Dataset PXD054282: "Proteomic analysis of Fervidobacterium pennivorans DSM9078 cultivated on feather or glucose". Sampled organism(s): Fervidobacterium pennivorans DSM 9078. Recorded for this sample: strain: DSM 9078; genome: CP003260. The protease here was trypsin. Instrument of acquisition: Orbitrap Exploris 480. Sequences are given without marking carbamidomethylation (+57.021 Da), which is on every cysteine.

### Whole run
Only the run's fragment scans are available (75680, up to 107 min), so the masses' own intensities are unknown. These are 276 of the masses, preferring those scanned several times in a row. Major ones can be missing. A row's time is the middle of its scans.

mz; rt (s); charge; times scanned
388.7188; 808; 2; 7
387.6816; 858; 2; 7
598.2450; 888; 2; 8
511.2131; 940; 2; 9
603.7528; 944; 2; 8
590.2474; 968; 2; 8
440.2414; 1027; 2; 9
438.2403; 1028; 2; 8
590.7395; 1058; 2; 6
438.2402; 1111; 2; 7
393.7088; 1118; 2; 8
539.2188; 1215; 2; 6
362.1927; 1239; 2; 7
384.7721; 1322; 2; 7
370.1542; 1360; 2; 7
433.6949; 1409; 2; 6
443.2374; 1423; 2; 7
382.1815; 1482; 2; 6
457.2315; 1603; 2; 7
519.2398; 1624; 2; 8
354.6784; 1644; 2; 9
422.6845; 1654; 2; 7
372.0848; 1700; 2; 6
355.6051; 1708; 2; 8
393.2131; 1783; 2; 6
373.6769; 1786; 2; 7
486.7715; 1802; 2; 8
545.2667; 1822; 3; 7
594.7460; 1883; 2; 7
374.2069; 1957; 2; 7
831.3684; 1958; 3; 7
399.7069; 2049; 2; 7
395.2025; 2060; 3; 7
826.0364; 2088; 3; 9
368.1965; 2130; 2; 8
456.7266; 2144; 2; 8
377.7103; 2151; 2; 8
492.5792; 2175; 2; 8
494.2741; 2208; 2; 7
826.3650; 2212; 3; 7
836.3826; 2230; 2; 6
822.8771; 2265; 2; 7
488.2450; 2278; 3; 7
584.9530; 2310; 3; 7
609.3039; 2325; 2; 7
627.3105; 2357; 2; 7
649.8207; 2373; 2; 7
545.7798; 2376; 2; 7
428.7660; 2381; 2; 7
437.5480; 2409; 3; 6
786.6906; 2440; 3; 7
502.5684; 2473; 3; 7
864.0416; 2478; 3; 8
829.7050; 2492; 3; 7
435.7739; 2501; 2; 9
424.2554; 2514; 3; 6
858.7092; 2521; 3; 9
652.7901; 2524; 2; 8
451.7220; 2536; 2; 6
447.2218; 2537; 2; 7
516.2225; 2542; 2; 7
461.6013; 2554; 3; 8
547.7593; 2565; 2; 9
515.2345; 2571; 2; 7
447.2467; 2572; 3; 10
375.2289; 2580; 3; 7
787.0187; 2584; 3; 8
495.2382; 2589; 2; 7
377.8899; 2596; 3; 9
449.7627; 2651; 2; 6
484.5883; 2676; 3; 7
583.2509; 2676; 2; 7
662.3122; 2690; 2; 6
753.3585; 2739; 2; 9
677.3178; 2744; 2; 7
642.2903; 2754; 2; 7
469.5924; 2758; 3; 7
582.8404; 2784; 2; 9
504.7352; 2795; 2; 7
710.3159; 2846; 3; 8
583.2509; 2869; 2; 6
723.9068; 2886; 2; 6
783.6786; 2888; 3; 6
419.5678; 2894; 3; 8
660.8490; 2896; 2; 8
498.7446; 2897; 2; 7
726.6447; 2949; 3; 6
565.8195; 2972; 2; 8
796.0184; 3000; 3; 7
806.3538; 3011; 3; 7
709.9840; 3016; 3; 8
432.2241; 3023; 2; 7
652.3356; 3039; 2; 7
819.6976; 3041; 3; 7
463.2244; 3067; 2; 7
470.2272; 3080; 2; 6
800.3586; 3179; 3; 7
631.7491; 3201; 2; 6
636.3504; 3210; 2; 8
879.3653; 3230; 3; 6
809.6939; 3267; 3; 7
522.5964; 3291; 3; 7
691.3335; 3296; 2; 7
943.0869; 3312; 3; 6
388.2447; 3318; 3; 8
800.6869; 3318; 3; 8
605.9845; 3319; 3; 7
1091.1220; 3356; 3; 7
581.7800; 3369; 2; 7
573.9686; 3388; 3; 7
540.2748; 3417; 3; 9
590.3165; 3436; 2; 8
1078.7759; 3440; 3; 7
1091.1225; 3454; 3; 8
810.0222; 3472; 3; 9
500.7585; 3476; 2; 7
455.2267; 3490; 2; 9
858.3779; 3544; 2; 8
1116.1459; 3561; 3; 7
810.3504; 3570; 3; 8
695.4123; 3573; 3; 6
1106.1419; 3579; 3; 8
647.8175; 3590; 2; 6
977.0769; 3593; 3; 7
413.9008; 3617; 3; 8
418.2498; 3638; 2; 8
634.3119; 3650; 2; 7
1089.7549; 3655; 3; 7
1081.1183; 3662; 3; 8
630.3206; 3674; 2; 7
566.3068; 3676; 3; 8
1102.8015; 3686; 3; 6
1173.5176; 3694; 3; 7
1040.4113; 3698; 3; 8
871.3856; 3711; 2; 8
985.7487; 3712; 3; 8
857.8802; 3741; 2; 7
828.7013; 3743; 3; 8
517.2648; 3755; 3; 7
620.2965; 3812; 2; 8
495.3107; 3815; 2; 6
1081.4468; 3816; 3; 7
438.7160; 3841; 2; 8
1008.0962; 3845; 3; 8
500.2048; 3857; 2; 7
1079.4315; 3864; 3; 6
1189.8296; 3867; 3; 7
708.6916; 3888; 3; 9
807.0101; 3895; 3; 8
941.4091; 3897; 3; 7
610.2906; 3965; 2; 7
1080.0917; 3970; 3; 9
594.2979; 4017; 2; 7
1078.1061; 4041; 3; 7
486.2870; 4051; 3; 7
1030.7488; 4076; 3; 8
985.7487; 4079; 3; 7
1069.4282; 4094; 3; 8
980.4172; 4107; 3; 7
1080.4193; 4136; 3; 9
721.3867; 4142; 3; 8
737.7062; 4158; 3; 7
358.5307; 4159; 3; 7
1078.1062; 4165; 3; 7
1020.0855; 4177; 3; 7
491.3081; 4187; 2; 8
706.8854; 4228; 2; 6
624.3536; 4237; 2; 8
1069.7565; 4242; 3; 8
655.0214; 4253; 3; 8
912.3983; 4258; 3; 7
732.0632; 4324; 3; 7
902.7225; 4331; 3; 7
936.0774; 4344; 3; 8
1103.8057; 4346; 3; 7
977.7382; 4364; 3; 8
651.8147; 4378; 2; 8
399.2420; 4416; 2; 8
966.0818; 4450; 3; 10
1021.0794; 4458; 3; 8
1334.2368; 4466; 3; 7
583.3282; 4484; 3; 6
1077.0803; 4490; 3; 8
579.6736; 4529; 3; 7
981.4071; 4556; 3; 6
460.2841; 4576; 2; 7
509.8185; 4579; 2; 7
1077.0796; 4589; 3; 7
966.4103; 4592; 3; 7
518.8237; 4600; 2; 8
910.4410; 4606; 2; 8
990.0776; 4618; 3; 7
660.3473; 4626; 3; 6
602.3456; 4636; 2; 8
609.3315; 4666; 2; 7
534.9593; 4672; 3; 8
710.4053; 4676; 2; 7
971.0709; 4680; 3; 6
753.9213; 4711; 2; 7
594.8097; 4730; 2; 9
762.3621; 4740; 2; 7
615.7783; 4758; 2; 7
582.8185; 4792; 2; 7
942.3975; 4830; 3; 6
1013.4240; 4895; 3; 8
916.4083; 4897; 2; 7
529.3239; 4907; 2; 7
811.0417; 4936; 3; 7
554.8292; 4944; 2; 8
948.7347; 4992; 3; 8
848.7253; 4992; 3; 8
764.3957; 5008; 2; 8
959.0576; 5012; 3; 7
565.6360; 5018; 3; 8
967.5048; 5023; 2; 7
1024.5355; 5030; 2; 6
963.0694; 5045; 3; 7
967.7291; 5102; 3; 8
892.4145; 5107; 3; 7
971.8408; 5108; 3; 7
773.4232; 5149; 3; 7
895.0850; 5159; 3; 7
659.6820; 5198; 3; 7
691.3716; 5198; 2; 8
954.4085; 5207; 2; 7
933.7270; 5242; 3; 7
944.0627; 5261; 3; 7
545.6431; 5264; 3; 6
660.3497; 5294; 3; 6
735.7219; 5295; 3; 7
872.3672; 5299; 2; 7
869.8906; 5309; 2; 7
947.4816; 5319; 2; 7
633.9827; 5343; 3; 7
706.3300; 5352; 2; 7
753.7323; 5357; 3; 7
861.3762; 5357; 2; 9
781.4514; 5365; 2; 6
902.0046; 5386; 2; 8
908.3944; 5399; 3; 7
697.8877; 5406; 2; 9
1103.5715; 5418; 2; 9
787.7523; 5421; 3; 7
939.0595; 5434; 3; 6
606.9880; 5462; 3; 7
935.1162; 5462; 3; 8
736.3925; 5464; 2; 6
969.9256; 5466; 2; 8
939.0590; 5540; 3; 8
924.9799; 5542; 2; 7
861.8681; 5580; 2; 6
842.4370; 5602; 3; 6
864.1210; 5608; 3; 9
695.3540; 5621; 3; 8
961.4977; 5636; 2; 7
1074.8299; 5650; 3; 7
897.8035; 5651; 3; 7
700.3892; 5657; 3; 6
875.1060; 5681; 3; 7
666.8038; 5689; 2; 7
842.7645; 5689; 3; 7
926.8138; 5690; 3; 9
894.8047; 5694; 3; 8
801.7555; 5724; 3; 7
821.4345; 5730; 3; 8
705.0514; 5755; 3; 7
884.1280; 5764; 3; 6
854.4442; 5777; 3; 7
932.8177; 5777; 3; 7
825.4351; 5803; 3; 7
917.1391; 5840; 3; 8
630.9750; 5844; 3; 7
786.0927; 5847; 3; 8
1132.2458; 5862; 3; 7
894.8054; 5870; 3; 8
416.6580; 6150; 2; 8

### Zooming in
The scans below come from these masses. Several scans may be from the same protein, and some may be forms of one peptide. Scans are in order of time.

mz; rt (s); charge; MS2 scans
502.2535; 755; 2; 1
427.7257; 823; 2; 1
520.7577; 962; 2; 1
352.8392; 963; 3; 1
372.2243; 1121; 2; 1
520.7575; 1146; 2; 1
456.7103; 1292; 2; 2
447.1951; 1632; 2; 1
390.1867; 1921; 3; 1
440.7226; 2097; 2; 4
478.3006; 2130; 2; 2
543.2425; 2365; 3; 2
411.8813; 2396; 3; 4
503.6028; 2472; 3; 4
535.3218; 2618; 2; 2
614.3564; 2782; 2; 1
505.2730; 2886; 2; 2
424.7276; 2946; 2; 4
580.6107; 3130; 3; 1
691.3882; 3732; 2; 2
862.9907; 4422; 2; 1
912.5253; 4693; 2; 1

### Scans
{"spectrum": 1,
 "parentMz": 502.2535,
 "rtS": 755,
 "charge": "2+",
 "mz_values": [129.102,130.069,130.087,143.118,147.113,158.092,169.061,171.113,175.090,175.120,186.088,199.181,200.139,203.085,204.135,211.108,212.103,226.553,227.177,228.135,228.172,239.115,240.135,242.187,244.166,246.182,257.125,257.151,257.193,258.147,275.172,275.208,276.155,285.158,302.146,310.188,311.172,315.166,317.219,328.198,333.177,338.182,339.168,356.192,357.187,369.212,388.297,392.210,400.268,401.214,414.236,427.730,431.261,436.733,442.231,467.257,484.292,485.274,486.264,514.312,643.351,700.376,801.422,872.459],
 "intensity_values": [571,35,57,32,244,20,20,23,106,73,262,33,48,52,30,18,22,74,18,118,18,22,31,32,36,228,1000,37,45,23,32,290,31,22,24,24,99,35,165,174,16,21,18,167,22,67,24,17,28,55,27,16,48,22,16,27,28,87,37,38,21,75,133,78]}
Assigned peaks: 175.120 -> y1 +R | 400.268 -> y3 +PK | 514.312 -> y4 +N | 643.351 -> y5 +E | 700.376 -> y6 +G | 801.422 -> y7 +T | 401.214 -> y7++ | 872.459 -> y8 +A | 436.733 -> y8++ | 203.085 -> b2 +MA | 158.092 -> y1-NH3 | 392.210 -> y7-H2O++ | 427.730 -> y8-H2O++ | 175.090 -> a2
Candidates, best first:
- MATGENPKR 90%
From: Amidohydrolase, imidazolonepropionase (Ferpe_0662, H9UB97)

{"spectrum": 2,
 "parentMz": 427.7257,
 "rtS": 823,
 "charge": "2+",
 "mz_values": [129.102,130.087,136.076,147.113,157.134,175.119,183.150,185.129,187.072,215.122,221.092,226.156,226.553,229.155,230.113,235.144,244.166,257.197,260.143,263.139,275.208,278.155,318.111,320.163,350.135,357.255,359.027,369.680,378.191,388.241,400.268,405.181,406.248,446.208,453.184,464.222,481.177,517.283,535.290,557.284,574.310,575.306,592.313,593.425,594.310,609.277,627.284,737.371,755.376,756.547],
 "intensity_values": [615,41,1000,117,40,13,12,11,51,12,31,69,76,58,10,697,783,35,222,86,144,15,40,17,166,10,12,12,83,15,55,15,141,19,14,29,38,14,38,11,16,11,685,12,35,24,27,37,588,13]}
Assigned peaks: 147.113 -> y1 +K | 275.208 -> y2 +K | 406.248 -> y3 +M | 535.290 -> y4 +E | 592.313 -> y5 +G | 755.376 -> y6 +Y | 378.191 -> y6++ | 263.139 -> b2 +VY | 320.163 -> b3 +G | 129.102 -> y1-H2O | 130.087 -> y1-NH3 | 257.197 -> y2-H2O | 388.241 -> y3-H2O | 517.283 -> y4-H2O | 737.371 -> y6-H2O | 369.680 -> y6-NH3++ | 235.144 -> a2 | 187.072 -> int(GE) | 221.092 -> int(YG) | 260.143 -> int(MK) | 318.111 -> int(GEM) | 350.135 -> int(YGE) | 446.208 -> int(GEMK) | 481.177 -> int(YGEM) | 136.076 -> imm Y
Candidates, best first:
- VYGEMKK 99%
From: Amidohydrolase, imidazolonepropionase (Ferpe_0662, H9UB97)

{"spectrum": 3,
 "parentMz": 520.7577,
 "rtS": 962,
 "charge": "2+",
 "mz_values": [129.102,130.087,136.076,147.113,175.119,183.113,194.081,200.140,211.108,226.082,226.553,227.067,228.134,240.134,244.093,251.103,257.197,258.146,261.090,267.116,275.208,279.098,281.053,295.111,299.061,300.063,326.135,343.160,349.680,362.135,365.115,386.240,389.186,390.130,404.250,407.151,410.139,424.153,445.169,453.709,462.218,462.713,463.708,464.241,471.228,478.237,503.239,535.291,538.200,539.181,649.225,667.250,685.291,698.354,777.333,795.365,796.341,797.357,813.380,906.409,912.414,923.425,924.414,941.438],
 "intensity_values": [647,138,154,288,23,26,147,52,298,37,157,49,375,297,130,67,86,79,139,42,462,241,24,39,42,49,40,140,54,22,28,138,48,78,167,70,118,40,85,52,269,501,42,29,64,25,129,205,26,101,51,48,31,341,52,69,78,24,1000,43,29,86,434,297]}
Assigned peaks: 147.113 -> y1 +K | 275.208 -> y2 +K | 404.250 -> y3 +E | 535.291 -> y4 +M | 698.354 -> y5 +Y | 349.680 -> y5++ | 813.380 -> y6 +D | 941.438 -> y7 +Q | 471.228 -> y7++ | 228.134 -> b2 +VQ | 343.160 -> b3 +D | 129.102 -> y1-H2O | 130.087 -> y1-NH3 | 257.197 -> y2-H2O | 386.240 -> y3-H2O | 795.365 -> y6-H2O | 923.425 -> y7-H2O | 924.414 -> y7-NH3 | 462.218 -> y7-H2O++ | 462.713 -> y7-NH3++ | 211.108 -> b2-NH3 | 326.135 -> b3-NH3 | 200.140 -> a2 | 240.134 -> int(EK-H2O) | 244.093 -> int(QD) | 251.103 -> int(DY-CO) | 258.146 -> int(EK) | 261.090 -> int(ME) | 267.116 -> int(YM-CO) | 279.098 -> int(DY) | 295.111 -> int(YM) | 389.186 -> int(MEK) | 410.139 -> int(DYM) | 424.153 -> int(YME) | 538.200 -> int(QDYM) | 539.181 -> int(DYME) | 136.076 -> imm Y
Candidates, best first:
- VQDYMEKK 99%
From: Amidohydrolase, imidazolonepropionase (Ferpe_0662, H9UB97)

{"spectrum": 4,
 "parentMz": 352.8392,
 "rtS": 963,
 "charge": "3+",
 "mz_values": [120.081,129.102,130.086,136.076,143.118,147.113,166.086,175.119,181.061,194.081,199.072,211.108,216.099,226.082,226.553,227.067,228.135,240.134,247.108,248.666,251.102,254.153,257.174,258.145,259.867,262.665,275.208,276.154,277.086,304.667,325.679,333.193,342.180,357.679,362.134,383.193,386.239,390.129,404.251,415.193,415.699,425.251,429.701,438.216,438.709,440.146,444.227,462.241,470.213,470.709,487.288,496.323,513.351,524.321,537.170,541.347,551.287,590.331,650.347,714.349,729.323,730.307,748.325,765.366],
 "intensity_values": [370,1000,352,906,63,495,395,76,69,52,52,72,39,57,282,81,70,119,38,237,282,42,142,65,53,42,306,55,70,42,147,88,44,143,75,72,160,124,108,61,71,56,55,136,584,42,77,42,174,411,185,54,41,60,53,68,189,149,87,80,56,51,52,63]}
Relative to scan 3, this peptide measures about 15.99 Da heavier. Shared peaks include scan 3's b2, y1, y2 and y3. Shifted by that mass, divided by the ion's charge: scan 3's y4 to 551.287, y5 to 714.349, y5++ to 357.679.
Assigned peaks: 147.113 -> y1 +K | 275.208 -> y2 +K | 404.251 -> y3 +E | 551.287 -> y4 +M[Oxidation] | 714.349 -> y5 +Y | 357.679 -> y5++ | 415.193 -> y6++ +D | 228.135 -> b2 +VQ | 129.102 -> y1-H2O | 130.086 -> y1-NH3 | 386.239 -> y3-H2O | 487.288 -> y4-CH4SO | 325.679 -> y5-CH4SO++ | 383.193 -> y6-CH4SO++ | 470.213 -> y7-H2O++ | 470.709 -> y7-NH3++ | 211.108 -> b2-NH3 | 136.076 -> imm Y
Candidates, best first:
- VQDYM[Oxidation]EKK 99%
From: Amidohydrolase, imidazolonepropionase (Ferpe_0662, H9UB97)

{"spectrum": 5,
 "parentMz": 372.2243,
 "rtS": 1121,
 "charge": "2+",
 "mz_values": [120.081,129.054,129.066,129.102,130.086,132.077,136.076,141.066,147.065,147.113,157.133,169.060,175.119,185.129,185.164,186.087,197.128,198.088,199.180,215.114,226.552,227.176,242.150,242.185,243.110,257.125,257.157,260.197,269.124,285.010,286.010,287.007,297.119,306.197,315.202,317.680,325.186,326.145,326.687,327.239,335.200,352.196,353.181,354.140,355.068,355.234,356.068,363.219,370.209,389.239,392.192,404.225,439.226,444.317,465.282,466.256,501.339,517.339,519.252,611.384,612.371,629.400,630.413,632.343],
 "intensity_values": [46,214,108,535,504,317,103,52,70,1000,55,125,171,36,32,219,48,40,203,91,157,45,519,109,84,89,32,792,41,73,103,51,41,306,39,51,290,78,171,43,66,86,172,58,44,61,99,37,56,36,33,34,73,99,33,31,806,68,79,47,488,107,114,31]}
Assigned peaks: 147.113 -> y1 +K | 260.197 -> y2 +I | 444.317 -> y4 +AI | 501.339 -> y5 +G | 629.400 -> y6 +Q | 315.202 -> y6++ | 243.110 -> b3 +GGQ | 129.102 -> y1-H2O | 130.086 -> y1-NH3 | 242.185 -> y2-H2O | 612.371 -> y6-NH3 | 335.200 -> y7-NH3++ | 354.140 -> b5-NH3 | 215.114 -> a3 | 363.219 -> parent-H2O++ | 129.066 -> int(GA) | 157.133 -> int(AI-CO) | 185.129 -> int(AI) | 186.087 -> int(GQ) | 199.180 -> int(II-CO) | 227.176 -> int(II) | 242.150 -> int(GAI) | 257.125 -> int(QGA) | 355.234 -> int(GAII) | 370.209 -> int(QGAI)
Candidates, best first:
- GGQGAIIK 98%
From: Amidohydrolase, imidazolonepropionase (Ferpe_0662, H9UB97)

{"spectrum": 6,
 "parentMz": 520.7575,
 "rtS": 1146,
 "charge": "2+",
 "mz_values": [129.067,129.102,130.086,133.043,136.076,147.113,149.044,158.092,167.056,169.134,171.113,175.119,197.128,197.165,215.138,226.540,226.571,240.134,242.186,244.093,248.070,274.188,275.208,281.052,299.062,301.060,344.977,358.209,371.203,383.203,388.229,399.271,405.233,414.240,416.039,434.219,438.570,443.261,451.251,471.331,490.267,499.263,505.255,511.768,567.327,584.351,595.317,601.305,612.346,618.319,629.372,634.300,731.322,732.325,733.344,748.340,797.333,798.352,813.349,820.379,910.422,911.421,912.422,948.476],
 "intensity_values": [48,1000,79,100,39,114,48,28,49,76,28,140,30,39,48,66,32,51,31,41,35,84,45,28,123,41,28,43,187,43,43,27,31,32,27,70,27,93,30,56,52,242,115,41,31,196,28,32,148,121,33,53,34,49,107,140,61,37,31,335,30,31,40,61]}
Assigned peaks: 147.113 -> y1 +K | 813.349 -> y6 | 912.422 -> y7 +V | 129.102 -> y1-H2O | 130.086 -> y1-NH3 | 748.340 -> b6-NH3 | 136.076 -> imm Y
Candidates, best first:
- KVQDYMEK 50%
From: Amidohydrolase, imidazolonepropionase (Ferpe_0662, H9UB97), if the peptide is right

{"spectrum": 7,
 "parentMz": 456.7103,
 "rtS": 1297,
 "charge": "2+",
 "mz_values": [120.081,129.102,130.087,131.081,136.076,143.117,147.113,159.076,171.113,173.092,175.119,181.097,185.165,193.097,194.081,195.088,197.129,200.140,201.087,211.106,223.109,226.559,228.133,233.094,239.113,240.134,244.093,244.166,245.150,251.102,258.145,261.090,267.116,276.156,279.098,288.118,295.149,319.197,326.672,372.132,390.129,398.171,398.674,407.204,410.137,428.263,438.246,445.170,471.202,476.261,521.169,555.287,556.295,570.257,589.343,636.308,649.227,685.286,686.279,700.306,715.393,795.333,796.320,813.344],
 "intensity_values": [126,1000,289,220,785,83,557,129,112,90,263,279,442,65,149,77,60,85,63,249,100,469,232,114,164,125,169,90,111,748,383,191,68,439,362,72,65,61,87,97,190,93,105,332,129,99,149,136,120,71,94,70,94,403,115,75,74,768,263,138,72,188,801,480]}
Against scan 3, this peptide measures about 128.09 Da lighter. The peaks in common include that scan's b2 and y1. Moved by the same mass: that scan's y3 to 276.156 (y2 here), y5 to 570.257 (y4 here), y6 to 685.286 (y5 here), y7 to 813.344 (y6 here).
Assigned peaks: 147.113 -> y1 +K | 276.156 -> y2 +E | 570.257 -> y4 +YM | 685.286 -> y5 +D | 813.344 -> y6 +Q | 228.133 -> b2 +VQ | 129.102 -> y1-H2O | 130.087 -> y1-NH3 | 258.145 -> y2-H2O | 795.333 -> y6-H2O | 796.320 -> y6-NH3 | 398.171 -> y6-H2O++ | 211.106 -> b2-NH3 | 200.140 -> a2 | 233.094 -> int(ME-CO) | 244.093 -> int(QD) | 251.102 -> int(DY-CO) | 261.090 -> int(ME) | 279.098 -> int(DY) | 410.137 -> int(DYM) | 136.076 -> imm Y
Candidates, best first:
- VQDYMEK 99%
From: Amidohydrolase, imidazolonepropionase (Ferpe_0662, H9UB97)

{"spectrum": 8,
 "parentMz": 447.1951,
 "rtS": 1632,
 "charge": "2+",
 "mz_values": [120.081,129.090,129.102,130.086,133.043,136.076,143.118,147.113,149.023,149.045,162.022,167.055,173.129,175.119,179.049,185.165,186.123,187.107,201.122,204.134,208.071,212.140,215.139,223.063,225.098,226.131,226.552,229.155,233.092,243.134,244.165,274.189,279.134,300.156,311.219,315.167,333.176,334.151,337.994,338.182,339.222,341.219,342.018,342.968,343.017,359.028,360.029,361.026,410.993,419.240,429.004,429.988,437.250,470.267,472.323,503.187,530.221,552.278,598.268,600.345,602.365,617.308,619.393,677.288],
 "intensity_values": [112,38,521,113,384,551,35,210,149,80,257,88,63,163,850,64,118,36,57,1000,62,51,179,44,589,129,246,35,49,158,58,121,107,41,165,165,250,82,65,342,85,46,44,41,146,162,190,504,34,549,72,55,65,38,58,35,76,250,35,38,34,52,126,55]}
Assigned peaks: 179.049 -> y1 +C | 225.098 -> b2 +SH | 338.182 -> b3 +I | 437.250 -> b4 +V | 552.278 -> b5 +D | 419.240 -> b4-H2O | 133.043 -> imm C(cam) | 136.076 -> imm Y
Candidates, best first:
- SHIVDYC 95%
From: Amidohydrolase, imidazolonepropionase (Ferpe_0662, H9UB97)

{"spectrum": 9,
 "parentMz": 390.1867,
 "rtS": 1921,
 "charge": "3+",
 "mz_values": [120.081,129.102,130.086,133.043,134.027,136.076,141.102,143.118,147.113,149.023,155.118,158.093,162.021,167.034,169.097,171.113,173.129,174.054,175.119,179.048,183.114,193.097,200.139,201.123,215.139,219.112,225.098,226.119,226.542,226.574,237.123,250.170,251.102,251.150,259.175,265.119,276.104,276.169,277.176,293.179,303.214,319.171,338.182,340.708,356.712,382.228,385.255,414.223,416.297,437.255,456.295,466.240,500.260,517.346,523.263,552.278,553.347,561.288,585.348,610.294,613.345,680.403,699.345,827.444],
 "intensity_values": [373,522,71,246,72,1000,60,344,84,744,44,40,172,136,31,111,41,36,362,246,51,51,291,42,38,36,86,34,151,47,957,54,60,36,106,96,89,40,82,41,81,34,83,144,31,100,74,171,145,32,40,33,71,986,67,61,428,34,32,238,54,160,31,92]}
Against scan 8, the neutral mass is about 275.16 Da heavier. The peaks in common include scan 8's y1. Shifted by that mass: scan 8's b2 to 500.260 (b4 here), b3 to 613.345 (b5 here), b5 to 827.444 (b7 here).
Assigned peaks: 179.048 -> y1 +C | 276.169 -> b2 +FK | 500.260 -> b4 +SH | 613.345 -> b5 +I | 356.712 -> b6++ +V | 827.444 -> b7 +D | 414.223 -> b7++ | 585.348 -> a5 | 338.182 -> int(SHI) | 120.081 -> imm F | 133.043 -> imm C(cam) | 136.076 -> imm Y
Candidates, best first:
- FKSHIVDYC 80%
From: Amidohydrolase, imidazolonepropionase (Ferpe_0662, H9UB97), if the peptide is right

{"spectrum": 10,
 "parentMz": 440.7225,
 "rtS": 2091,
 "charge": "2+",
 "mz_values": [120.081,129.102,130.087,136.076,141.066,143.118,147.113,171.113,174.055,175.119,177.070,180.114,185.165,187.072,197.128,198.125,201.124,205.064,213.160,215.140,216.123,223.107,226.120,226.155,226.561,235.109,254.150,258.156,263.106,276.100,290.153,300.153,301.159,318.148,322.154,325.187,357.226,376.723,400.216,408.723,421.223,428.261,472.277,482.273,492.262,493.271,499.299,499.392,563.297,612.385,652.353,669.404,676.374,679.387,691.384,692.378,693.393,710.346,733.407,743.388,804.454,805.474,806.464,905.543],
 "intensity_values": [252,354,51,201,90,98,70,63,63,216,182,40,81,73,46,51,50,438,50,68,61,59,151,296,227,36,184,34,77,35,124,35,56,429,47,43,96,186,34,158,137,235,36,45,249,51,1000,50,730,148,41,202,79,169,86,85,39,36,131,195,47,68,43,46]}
Assigned peaks: 175.119 -> y1 +R | 322.154 -> y2 +M[Oxidation] | 421.223 -> y3 +V | 492.262 -> y4 +A | 563.297 -> y5 +A | 733.407 -> y7 +GI | 205.064 -> b2 +M[Oxidation]G | 318.148 -> b3 +I | 258.156 -> y2-CH4SO | 357.226 -> y3-CH4SO | 428.261 -> y4-CH4SO | 499.299 -> y5-CH4SO | 612.385 -> y6-CH4SO | 669.404 -> y7-CH4SO | 141.066 -> b2-CH4SO | 254.150 -> b3-CH4SO | 325.187 -> b4-CH4SO | 177.070 -> a2 | 290.153 -> a3 | 408.723 -> parent-CH4SO++
Candidates, best first:
- M[Oxidation]GIAAVM[Oxidation]R 99%
From: Amidohydrolase, imidazolonepropionase (Ferpe_0662, H9UB97)

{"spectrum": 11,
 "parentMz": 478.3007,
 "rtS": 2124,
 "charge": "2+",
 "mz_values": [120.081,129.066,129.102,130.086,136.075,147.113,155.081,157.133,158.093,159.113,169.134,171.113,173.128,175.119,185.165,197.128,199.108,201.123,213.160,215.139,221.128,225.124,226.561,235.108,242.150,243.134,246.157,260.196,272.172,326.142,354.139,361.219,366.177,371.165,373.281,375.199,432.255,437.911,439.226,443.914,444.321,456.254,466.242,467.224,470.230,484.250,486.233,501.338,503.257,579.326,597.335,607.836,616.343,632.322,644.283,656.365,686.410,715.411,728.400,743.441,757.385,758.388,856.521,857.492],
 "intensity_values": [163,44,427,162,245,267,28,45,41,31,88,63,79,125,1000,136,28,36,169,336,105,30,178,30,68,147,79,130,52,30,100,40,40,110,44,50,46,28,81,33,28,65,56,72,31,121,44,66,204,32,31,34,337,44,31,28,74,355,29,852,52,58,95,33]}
Relative to scan 5, this peptide measures about 212.15 Da heavier. Recurring here: that scan's y1, y2, y4 and y5.
Assigned peaks: 147.113 -> y1 +K | 260.196 -> y2 +I | 373.281 -> y3 +I | 444.321 -> y4 +A | 501.338 -> y5 +G | 743.441 -> y8 +GGQ | 856.521 -> y9 +I | 213.160 -> b2 +VI | 129.102 -> y1-H2O | 130.086 -> y1-NH3 | 185.165 -> a2 | 242.150 -> int(GAI)
Candidates, best first:
- VIGGQGAIIK 99%
From: Amidohydrolase, imidazolonepropionase (Ferpe_0662, H9UB97)

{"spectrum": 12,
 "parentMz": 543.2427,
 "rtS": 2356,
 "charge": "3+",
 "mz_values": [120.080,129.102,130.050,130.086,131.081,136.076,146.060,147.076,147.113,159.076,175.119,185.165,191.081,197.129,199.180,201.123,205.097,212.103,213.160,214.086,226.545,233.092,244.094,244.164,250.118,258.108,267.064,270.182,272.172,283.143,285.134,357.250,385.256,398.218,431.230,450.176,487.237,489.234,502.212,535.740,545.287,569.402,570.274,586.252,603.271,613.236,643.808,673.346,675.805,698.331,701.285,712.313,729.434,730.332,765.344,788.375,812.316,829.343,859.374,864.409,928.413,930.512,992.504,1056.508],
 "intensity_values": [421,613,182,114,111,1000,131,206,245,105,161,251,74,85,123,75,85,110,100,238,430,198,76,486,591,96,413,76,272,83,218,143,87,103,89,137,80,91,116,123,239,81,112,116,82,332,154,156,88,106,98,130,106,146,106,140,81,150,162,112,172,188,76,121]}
Assigned peaks: 147.113 -> y1 +K | 212.103 -> y3++ +M[Oxidation]E | 586.252 -> y4 +Y | 701.285 -> y5 +D | 829.343 -> y6 +Q | 928.413 -> y7 +V | 1056.508 -> y8 +K | 675.805 -> y10++ +FM[Oxidation] | 603.271 -> b9++ | 129.102 -> y1-H2O | 130.086 -> y1-NH3 | 765.344 -> y6-CH4SO | 812.316 -> y6-NH3 | 864.409 -> y7-CH4SO | 992.504 -> y8-CH4SO | 643.808 -> y10-CH4SO++ | 250.118 -> a2 | 120.080 -> imm F | 136.076 -> imm Y
Candidates, best first:
- NYFM[Oxidation]KVQDYM[Oxidation]EK 99%
From: Amidohydrolase, imidazolonepropionase (Ferpe_0662, H9UB97)

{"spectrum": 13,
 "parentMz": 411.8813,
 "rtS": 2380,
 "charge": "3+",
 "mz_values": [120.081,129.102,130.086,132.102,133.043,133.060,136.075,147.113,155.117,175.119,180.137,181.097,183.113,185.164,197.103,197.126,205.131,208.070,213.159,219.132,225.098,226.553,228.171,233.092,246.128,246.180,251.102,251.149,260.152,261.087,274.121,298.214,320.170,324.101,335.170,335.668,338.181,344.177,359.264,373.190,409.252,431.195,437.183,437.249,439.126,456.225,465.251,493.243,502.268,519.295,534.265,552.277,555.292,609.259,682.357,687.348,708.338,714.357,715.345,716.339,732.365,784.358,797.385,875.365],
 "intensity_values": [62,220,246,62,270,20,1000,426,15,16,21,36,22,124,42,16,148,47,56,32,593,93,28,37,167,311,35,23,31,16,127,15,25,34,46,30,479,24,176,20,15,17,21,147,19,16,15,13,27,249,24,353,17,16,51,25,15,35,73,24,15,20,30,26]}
Relative to scan 8, this peptide measures about 340.25 Da heavier. The peaks in common include that scan's b2, b3, b4 and b5. Shifted by that mass: that scan's y1 to 519.295 (y4 here).
Assigned peaks: 147.113 -> y1 +K | 246.180 -> y2 +V | 359.264 -> y3 +I | 180.137 -> y3++ | 519.295 -> y4 +C | 260.152 -> y4++ | 682.357 -> y5 +Y | 797.385 -> y6 +D | 225.098 -> b2 +SH | 338.181 -> b3 +I | 437.249 -> b4 +V | 552.277 -> b5 +D | 715.345 -> b6 +Y | 875.365 -> b7 +C | 129.102 -> y1-H2O | 130.086 -> y1-NH3 | 228.171 -> y2-H2O | 502.268 -> y4-NH3 | 320.170 -> b3-H2O | 534.265 -> b5-H2O | 197.103 -> a2 | 409.252 -> a4 | 687.348 -> a6 | 185.164 -> int(IV-CO) | 213.159 -> int(IV) | 246.128 -> int(CI-CO) | 251.149 -> int(HI) | 274.121 -> int(CI) | 324.101 -> int(YC) | 373.190 -> int(CIV) | 437.183 -> int(YCI) | 439.126 -> int(DYC) | 133.043 -> imm C(cam) | 136.075 -> imm Y
Candidates, best first:
- SHIVDYCIVK 99%
From: Amidohydrolase, imidazolonepropionase (Ferpe_0662, H9UB97)

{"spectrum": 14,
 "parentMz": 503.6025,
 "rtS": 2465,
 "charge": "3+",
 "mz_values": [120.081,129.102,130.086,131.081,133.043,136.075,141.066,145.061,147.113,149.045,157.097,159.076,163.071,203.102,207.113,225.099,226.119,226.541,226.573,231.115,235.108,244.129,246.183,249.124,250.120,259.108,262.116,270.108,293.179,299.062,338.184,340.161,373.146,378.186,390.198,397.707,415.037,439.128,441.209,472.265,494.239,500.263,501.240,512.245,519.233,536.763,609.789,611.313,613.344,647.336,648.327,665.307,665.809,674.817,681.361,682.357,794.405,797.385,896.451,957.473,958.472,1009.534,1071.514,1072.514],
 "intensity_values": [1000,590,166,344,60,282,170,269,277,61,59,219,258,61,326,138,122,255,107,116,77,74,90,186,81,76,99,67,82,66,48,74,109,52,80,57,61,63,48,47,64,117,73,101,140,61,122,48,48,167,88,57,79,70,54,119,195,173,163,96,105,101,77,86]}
Against scan 13, the neutral mass is about 275.16 Da heavier. The peaks in common include that scan's y1, y2, y5 and y6. Shifted by that mass: scan 13's b2 to 500.263 (b4 here), b3 to 613.344 (b5 here).
Assigned peaks: 147.113 -> y1 +K | 246.183 -> y2 +V | 682.357 -> y5 +YCI | 797.385 -> y6 +D | 896.451 -> y7 +V | 1009.534 -> y8 +I | 681.361 -> y11++ +KSH | 500.263 -> b4 | 613.344 -> b5 +I | 129.102 -> y1-H2O | 130.086 -> y1-NH3 | 472.265 -> a4 | 338.184 -> int(SHI) | 439.128 -> int(DYC) | 120.081 -> imm F | 133.043 -> imm C(cam) | 136.075 -> imm Y
Candidates, best first:
- FKSHIVDYCIVK 99%
From: Amidohydrolase, imidazolonepropionase (Ferpe_0662, H9UB97)
Probable co-eluting peptide: GTEFNYFKENEK, charge 3, m/z 502.57; its peaks: 159.076 -> b2 | 390.198 -> y3 | 647.336 -> y5 | 794.405 -> y6 | 1071.514 -> y8

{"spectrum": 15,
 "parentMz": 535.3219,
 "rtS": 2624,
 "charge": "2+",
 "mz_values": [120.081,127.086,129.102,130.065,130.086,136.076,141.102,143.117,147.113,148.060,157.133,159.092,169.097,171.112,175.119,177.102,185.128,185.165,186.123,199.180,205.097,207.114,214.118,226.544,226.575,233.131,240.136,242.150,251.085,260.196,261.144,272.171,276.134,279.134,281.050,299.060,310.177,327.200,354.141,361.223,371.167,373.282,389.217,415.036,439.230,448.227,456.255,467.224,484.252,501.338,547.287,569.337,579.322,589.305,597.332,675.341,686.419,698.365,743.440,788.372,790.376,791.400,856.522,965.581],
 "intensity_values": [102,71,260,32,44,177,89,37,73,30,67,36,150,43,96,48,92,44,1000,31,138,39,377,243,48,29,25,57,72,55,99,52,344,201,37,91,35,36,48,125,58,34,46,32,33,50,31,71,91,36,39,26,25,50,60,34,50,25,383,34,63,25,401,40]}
Compared with scan 11, this peptide measures about 114.04 Da heavier. The peaks in common include that scan's y1, y2, y3, y5, y8 and y9. Shifted by that mass: that scan's b2 to 327.200 (b3 here).
Assigned peaks: 147.113 -> y1 +K | 260.196 -> y2 +I | 373.282 -> y3 +I | 501.338 -> y5 +GA | 686.419 -> y7 +GQ | 743.440 -> y8 +G | 856.522 -> y9 +I | 214.118 -> b2 +NV | 327.200 -> b3 +I | 129.102 -> y1-H2O | 130.086 -> y1-NH3 | 310.177 -> b3-NH3 | 186.123 -> a2 | 242.150 -> int(GAI)
Candidates, best first:
- NVIGGQGAIIK 99%
From: Amidohydrolase, imidazolonepropionase (Ferpe_0662, H9UB97)

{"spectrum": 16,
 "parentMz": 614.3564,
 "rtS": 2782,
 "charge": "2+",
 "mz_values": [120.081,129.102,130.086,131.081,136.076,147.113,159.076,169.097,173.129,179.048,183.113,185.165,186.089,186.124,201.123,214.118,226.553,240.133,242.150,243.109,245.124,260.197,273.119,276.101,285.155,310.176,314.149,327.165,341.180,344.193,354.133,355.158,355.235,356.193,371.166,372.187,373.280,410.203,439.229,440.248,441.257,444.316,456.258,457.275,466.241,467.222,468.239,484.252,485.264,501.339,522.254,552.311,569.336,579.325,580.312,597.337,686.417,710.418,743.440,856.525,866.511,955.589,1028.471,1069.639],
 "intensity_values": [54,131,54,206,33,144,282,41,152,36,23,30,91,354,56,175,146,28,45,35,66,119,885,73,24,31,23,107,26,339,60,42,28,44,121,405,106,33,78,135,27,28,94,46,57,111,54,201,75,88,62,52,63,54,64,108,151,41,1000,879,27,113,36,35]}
Relative to scan 15, this peptide measures about 158.07 Da heavier. Recurring here: scan 15's y1, y2, y3, y5, y7, y8 and y9. Shifted by that mass: scan 15's b2 to 372.187 (b4 here).
Assigned peaks: 147.113 -> y1 +K | 260.197 -> y2 +I | 373.280 -> y3 +I | 444.316 -> y4 +A | 501.339 -> y5 +G | 686.417 -> y7 +GQ | 743.440 -> y8 +G | 856.525 -> y9 +I | 955.589 -> y10 +V | 1069.639 -> y11 +N | 159.076 -> b2 +SA | 273.119 -> b3 +N | 372.187 -> b4 +V | 129.102 -> y1-H2O | 130.086 -> y1-NH3 | 355.158 -> b4-NH3 | 131.081 -> a2 | 245.124 -> a3 | 344.193 -> a4 | 186.089 -> int(AN) | 186.124 -> int(NV-CO) | 214.118 -> int(NV) | 242.150 -> int(GAI) | 243.109 -> int(GGQ) | 285.155 -> int(ANV) | 355.235 -> int(GAII) | 356.193 -> int(IGGQ)
Candidates, best first:
- SANVIGGQGAIIK 99%
From: Amidohydrolase, imidazolonepropionase (Ferpe_0662, H9UB97)

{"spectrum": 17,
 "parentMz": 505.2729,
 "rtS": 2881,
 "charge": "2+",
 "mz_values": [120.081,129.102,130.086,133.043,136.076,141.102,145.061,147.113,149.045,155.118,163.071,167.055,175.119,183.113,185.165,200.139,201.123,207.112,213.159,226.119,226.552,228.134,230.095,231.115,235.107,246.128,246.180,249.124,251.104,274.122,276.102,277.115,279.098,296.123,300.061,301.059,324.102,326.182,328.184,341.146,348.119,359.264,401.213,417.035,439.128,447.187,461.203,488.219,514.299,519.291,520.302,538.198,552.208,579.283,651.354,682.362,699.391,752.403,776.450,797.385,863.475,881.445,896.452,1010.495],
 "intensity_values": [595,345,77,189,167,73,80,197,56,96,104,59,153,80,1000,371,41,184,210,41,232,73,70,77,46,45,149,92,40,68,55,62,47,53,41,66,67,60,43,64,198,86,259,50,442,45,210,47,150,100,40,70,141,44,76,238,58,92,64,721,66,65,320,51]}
Compared with scan 13, the neutral mass is about 224.09 Da lighter. Recurring here: scan 13's y1, y2, y3, y4, y5 and y6. Shifted by that mass: that scan's b4 to 213.159 (b2 here), b5 to 328.184 (b3 here).
Assigned peaks: 147.113 -> y1 +K | 246.180 -> y2 +V | 359.264 -> y3 +I | 519.291 -> y4 +C | 682.362 -> y5 +Y | 797.385 -> y6 +D | 896.452 -> y7 +V | 213.159 -> b2 +IV | 328.184 -> b3 +D | 129.102 -> y1-H2O | 130.086 -> y1-NH3 | 185.165 -> a2 | 439.128 -> int(DYC) | 538.198 -> int(VDYC) | 552.208 -> int(DYCI) | 133.043 -> imm C(cam) | 136.076 -> imm Y
Candidates, best first:
- IVDYCIVK 99%
From: Amidohydrolase, imidazolonepropionase (Ferpe_0662, H9UB97)

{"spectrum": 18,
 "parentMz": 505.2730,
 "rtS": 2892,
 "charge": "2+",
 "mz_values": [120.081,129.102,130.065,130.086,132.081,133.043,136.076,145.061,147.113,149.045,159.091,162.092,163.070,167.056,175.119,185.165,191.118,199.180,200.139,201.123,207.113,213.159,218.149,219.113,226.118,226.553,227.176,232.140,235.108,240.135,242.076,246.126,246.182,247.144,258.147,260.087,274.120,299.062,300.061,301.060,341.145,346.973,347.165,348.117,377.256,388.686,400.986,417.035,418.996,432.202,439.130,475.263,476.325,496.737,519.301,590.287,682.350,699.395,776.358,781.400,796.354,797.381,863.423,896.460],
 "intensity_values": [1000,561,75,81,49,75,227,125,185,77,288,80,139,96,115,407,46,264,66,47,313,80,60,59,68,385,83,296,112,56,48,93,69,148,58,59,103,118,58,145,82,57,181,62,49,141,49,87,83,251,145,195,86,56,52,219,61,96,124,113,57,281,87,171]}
Same precursor as scan 17 and at about the same time. Shared peaks include scan 17's b2, y1, y2, y4, y5, y6 and y7.
Assigned peaks: 147.113 -> y1 +K | 246.182 -> y2 +V | 519.301 -> y4 +CI | 682.350 -> y5 +Y | 797.381 -> y6 +D | 896.460 -> y7 +V | 213.159 -> b2 +IV | 863.423 -> b7 | 129.102 -> y1-H2O | 130.086 -> y1-NH3 | 185.165 -> a2 | 133.043 -> imm C(cam) | 136.076 -> imm Y
Candidates, best first:
- IVDYCIVK 90%
From: Amidohydrolase, imidazolonepropionase (Ferpe_0662, H9UB97)

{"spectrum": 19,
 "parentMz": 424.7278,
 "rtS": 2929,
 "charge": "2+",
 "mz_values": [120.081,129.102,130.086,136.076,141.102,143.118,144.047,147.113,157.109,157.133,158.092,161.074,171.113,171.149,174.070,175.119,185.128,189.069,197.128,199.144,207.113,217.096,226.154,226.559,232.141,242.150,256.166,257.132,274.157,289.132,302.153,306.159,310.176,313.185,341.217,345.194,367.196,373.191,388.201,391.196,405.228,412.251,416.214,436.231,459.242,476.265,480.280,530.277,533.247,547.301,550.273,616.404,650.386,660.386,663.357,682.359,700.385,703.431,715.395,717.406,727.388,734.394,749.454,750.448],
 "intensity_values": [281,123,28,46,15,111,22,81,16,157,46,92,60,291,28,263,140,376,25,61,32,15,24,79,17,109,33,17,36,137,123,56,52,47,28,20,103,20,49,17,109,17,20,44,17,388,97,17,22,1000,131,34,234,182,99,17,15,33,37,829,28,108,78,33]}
Assigned peaks: 175.119 -> y1 +R | 306.159 -> y2 +M | 405.228 -> y3 +V | 476.265 -> y4 +A | 547.301 -> y5 +A | 274.157 -> y5++ | 660.386 -> y6 +I | 717.406 -> y7 +G | 189.069 -> b2 +MG | 302.153 -> b3 +I | 373.191 -> b4 +A | 157.109 -> y1-H2O | 158.092 -> y1-NH3 | 289.132 -> y2-NH3 | 388.201 -> y3-NH3 | 459.242 -> y4-NH3 | 530.277 -> y5-NH3 | 700.385 -> y7-NH3 | 161.074 -> a2 | 345.194 -> a4 | 416.214 -> parent-NH3++ | 143.118 -> int(GI-CO) | 157.133 -> int(IA-CO) | 171.113 -> int(GI) | 185.128 -> int(IA) | 242.150 -> int(GIA) | 256.166 -> int(IAA) | 313.185 -> int(GIAA)
Candidates, best first:
- MGIAAVMR 99%
From: Amidohydrolase, imidazolonepropionase (Ferpe_0662, H9UB97)

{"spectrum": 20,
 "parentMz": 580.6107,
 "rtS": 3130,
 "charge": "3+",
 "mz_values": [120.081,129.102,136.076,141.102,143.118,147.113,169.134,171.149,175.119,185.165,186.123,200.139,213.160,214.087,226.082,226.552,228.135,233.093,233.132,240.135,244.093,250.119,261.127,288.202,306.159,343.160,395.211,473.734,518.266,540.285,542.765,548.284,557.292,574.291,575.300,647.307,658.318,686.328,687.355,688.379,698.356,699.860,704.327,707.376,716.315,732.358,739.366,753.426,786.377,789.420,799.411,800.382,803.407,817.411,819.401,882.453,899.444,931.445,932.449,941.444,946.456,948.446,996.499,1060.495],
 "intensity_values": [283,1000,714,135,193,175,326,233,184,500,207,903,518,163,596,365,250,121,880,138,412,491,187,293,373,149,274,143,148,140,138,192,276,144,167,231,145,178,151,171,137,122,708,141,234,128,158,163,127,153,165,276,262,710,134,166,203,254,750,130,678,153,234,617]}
Against scan 12, this peptide measures about 112.10 Da heavier. Recurring here: scan 12's y1. Shifted by that mass: scan 12's y4 to 698.356 (y5 here), y6 to 941.444 (y7 here).
Assigned peaks: 147.113 -> y1 +K | 698.356 -> y5 | 941.444 -> y7 +QD | 658.318 -> y10++ +M[Oxidation]KV | 129.102 -> y1-H2O | 518.266 -> y4-NH3 | 250.119 -> a2 | 120.081 -> imm F | 136.076 -> imm Y
Candidates, best first:
- NYFM[Oxidation]KVQDYMEKK 90%
From: Amidohydrolase, imidazolonepropionase (Ferpe_0662, H9UB97)

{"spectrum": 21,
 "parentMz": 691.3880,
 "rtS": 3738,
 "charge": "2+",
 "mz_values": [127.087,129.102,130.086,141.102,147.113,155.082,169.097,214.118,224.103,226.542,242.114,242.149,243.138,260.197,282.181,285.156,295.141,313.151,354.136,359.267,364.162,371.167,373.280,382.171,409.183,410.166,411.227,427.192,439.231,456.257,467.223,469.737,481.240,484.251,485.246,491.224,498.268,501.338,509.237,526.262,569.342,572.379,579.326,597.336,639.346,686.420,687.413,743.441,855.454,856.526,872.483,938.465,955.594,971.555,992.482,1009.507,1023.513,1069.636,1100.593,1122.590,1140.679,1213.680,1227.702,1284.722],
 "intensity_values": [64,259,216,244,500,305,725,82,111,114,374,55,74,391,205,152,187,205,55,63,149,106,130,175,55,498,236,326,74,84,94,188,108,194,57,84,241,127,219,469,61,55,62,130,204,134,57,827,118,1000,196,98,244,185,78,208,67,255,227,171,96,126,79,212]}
Relative to scan 16, this peptide measures about 154.06 Da heavier. Shared peaks include scan 16's y2, y3, y5, y7, y8, y9, y10 and y11. Shifted by that mass: that scan's b3 to 427.192 (b5 here), b4 to 526.262 (b6 here).
Assigned peaks: 147.113 -> y1 +K | 260.197 -> y2 +I | 373.280 -> y3 +I | 501.338 -> y5 +GA | 686.420 -> y7 +GQ | 743.441 -> y8 +G | 856.526 -> y9 +I | 955.594 -> y10 +V | 1069.636 -> y11 +N | 1140.679 -> y12 +A | 1227.702 -> y13 +S | 1284.722 -> y14 +G | 155.082 -> b2 +PG | 242.114 -> b3 +S | 313.151 -> b4 +A | 427.192 -> b5 +N | 526.262 -> b6 +V | 639.346 -> b7 +I | 938.465 -> b11 | 1009.507 -> b12 +A | 1122.590 -> b13 +I | 129.102 -> y1-H2O | 130.086 -> y1-NH3 | 224.103 -> b3-H2O | 295.141 -> b4-H2O | 409.183 -> b5-H2O | 410.166 -> b5-NH3 | 509.237 -> b6-NH3 | 992.482 -> b12-NH3 | 127.087 -> a2 | 214.118 -> a3 | 285.156 -> a4 | 498.268 -> a6 | 242.149 -> int(GAI)
Candidates, best first:
- PGSANVIGGQGAIIK 90%
From: Amidohydrolase, imidazolonepropionase (Ferpe_0662, H9UB97)

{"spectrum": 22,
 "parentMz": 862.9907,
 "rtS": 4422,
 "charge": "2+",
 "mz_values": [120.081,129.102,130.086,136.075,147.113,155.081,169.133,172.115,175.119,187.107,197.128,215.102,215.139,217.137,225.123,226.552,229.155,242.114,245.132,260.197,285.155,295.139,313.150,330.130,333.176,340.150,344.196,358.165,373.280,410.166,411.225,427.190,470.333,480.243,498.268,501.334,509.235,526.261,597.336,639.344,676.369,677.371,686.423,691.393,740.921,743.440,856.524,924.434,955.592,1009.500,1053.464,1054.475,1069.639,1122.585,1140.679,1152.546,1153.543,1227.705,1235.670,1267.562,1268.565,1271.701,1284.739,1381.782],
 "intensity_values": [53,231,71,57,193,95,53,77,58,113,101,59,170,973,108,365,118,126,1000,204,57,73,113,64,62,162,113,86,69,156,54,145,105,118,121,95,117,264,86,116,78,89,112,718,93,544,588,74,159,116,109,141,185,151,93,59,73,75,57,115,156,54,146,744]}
Relative to scan 21, the neutral mass is about 343.21 Da heavier. Recurring here: scan 21's y7, y8, y9, y10, y11, y12, y13 and y14.
Assigned peaks: 147.113 -> y1 +K | 260.197 -> y2 +I | 373.280 -> y3 +I | 501.334 -> y5 +GA | 686.423 -> y7 +GQ | 743.440 -> y8 +G | 856.524 -> y9 +I | 955.592 -> y10 +V | 1069.639 -> y11 +N | 1140.679 -> y12 +A | 1227.705 -> y13 +S | 1284.739 -> y14 +G | 1381.782 -> y15 +P | 691.393 -> y15++ | 740.921 -> y16++ +V | 245.132 -> b2 +MI | 344.196 -> b3 +V | 498.268 -> b5 +PG | 129.102 -> y1-H2O | 130.086 -> y1-NH3 | 217.137 -> a2 | 155.081 -> int(PG) | 169.133 -> int(VP-CO) | 197.128 -> int(VP) | 242.114 -> int(PGS) | 285.155 -> int(ANV) | 313.150 -> int(PGSA) | 427.190 -> int(PGSAN) | 526.261 -> int(PGSANV)
Candidates, best first:
- MIVPGSANVIGGQGAIIK 99%
From: Amidohydrolase, imidazolonepropionase (Ferpe_0662, H9UB97)

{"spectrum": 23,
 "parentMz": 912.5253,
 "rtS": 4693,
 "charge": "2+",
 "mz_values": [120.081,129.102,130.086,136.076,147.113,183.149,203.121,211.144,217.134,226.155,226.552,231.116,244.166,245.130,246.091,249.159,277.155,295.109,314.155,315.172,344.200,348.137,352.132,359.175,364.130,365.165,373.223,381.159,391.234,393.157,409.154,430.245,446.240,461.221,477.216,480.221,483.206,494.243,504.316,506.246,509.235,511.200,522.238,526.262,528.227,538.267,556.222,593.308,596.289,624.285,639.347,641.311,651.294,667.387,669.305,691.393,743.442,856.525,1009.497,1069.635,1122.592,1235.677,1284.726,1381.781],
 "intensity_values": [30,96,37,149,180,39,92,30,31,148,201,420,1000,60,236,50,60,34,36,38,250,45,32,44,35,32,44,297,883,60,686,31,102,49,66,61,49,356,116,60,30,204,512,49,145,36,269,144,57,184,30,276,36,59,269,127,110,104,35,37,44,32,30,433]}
Relative to scan 22, the neutral mass is about 99.07 Da heavier. Recurring here: that scan's y1, y8, y9, y11, y14, y15 and y15++. Shifted by that mass: that scan's b2 to 344.200 (b3 here).
Assigned peaks: 147.113 -> y1 +K | 743.442 -> y8 | 856.525 -> y9 +I | 1069.635 -> y11 +NV | 1284.726 -> y14 +GSA | 1381.781 -> y15 +P | 691.393 -> y15++ | 231.116 -> b2 +VM | 344.200 -> b3 +I | 129.102 -> y1-H2O | 130.086 -> y1-NH3 | 203.121 -> a2
Candidates, best first:
- VMIVPGSANVIGGQGAIIK 90%
From: Amidohydrolase, imidazolonepropionase (Ferpe_0662, H9UB97)

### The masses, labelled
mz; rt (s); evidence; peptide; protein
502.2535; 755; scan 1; MATGENPKR; Amidohydrolase, imidazolonepropionase (H9UB97)
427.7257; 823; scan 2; VYGEMKK; Amidohydrolase, imidazolonepropionase (H9UB97)
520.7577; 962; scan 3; VQDYMEKK; Amidohydrolase, imidazolonepropionase (H9UB97)
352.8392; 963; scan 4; VQDYM[Oxidation]EKK; Amidohydrolase, imidazolonepropionase (H9UB97)
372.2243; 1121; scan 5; GGQGAIIK; Amidohydrolase, imidazolonepropionase (H9UB97)
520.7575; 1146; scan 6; KVQDYMEK (only a guess); Amidohydrolase, imidazolonepropionase (H9UB97), if the peptide is right
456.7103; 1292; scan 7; VQDYMEK; Amidohydrolase, imidazolonepropionase (H9UB97)
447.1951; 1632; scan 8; SHIVDYC; Amidohydrolase, imidazolonepropionase (H9UB97)
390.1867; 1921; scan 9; FKSHIVDYC (uncertain); Amidohydrolase, imidazolonepropionase (H9UB97), if the peptide is right
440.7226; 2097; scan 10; M[Oxidation]GIAAVM[Oxidation]R; Amidohydrolase, imidazolonepropionase (H9UB97)
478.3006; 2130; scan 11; VIGGQGAIIK; Amidohydrolase, imidazolonepropionase (H9UB97)
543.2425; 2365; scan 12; NYFM[Oxidation]KVQDYM[Oxidation]EK; Amidohydrolase, imidazolonepropionase (H9UB97)
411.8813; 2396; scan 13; SHIVDYCIVK; Amidohydrolase, imidazolonepropionase (H9UB97)
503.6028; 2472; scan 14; FKSHIVDYCIVK; Amidohydrolase, imidazolonepropionase (H9UB97)
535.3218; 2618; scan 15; NVIGGQGAIIK; Amidohydrolase, imidazolonepropionase (H9UB97)
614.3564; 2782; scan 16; SANVIGGQGAIIK; Amidohydrolase, imidazolonepropionase (H9UB97)
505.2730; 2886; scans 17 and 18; IVDYCIVK; Amidohydrolase, imidazolonepropionase (H9UB97)
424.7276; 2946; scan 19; MGIAAVMR; Amidohydrolase, imidazolonepropionase (H9UB97)
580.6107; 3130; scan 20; NYFM[Oxidation]KVQDYMEKK; Amidohydrolase, imidazolonepropionase (H9UB97)
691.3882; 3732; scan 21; PGSANVIGGQGAIIK; Amidohydrolase, imidazolonepropionase (H9UB97)
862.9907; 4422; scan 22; MIVPGSANVIGGQGAIIK; Amidohydrolase, imidazolonepropionase (H9UB97)
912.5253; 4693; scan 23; VMIVPGSANVIGGQGAIIK; Amidohydrolase, imidazolonepropionase (H9UB97)

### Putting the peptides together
- Scans 1, 2, 3, 4, 5, 7, 8, 10, 11, 12, 13, 14, 15, 16, 17, 18, 19, 20, 21, 22 and 23: 18 peptides of Amidohydrolase, imidazolonepropionase (Ferpe_0662, H9UB97). These scans cover residues 112-142, 149-164 and 170-190 of its 386 residues. Scans 6 and 9 may belong here too.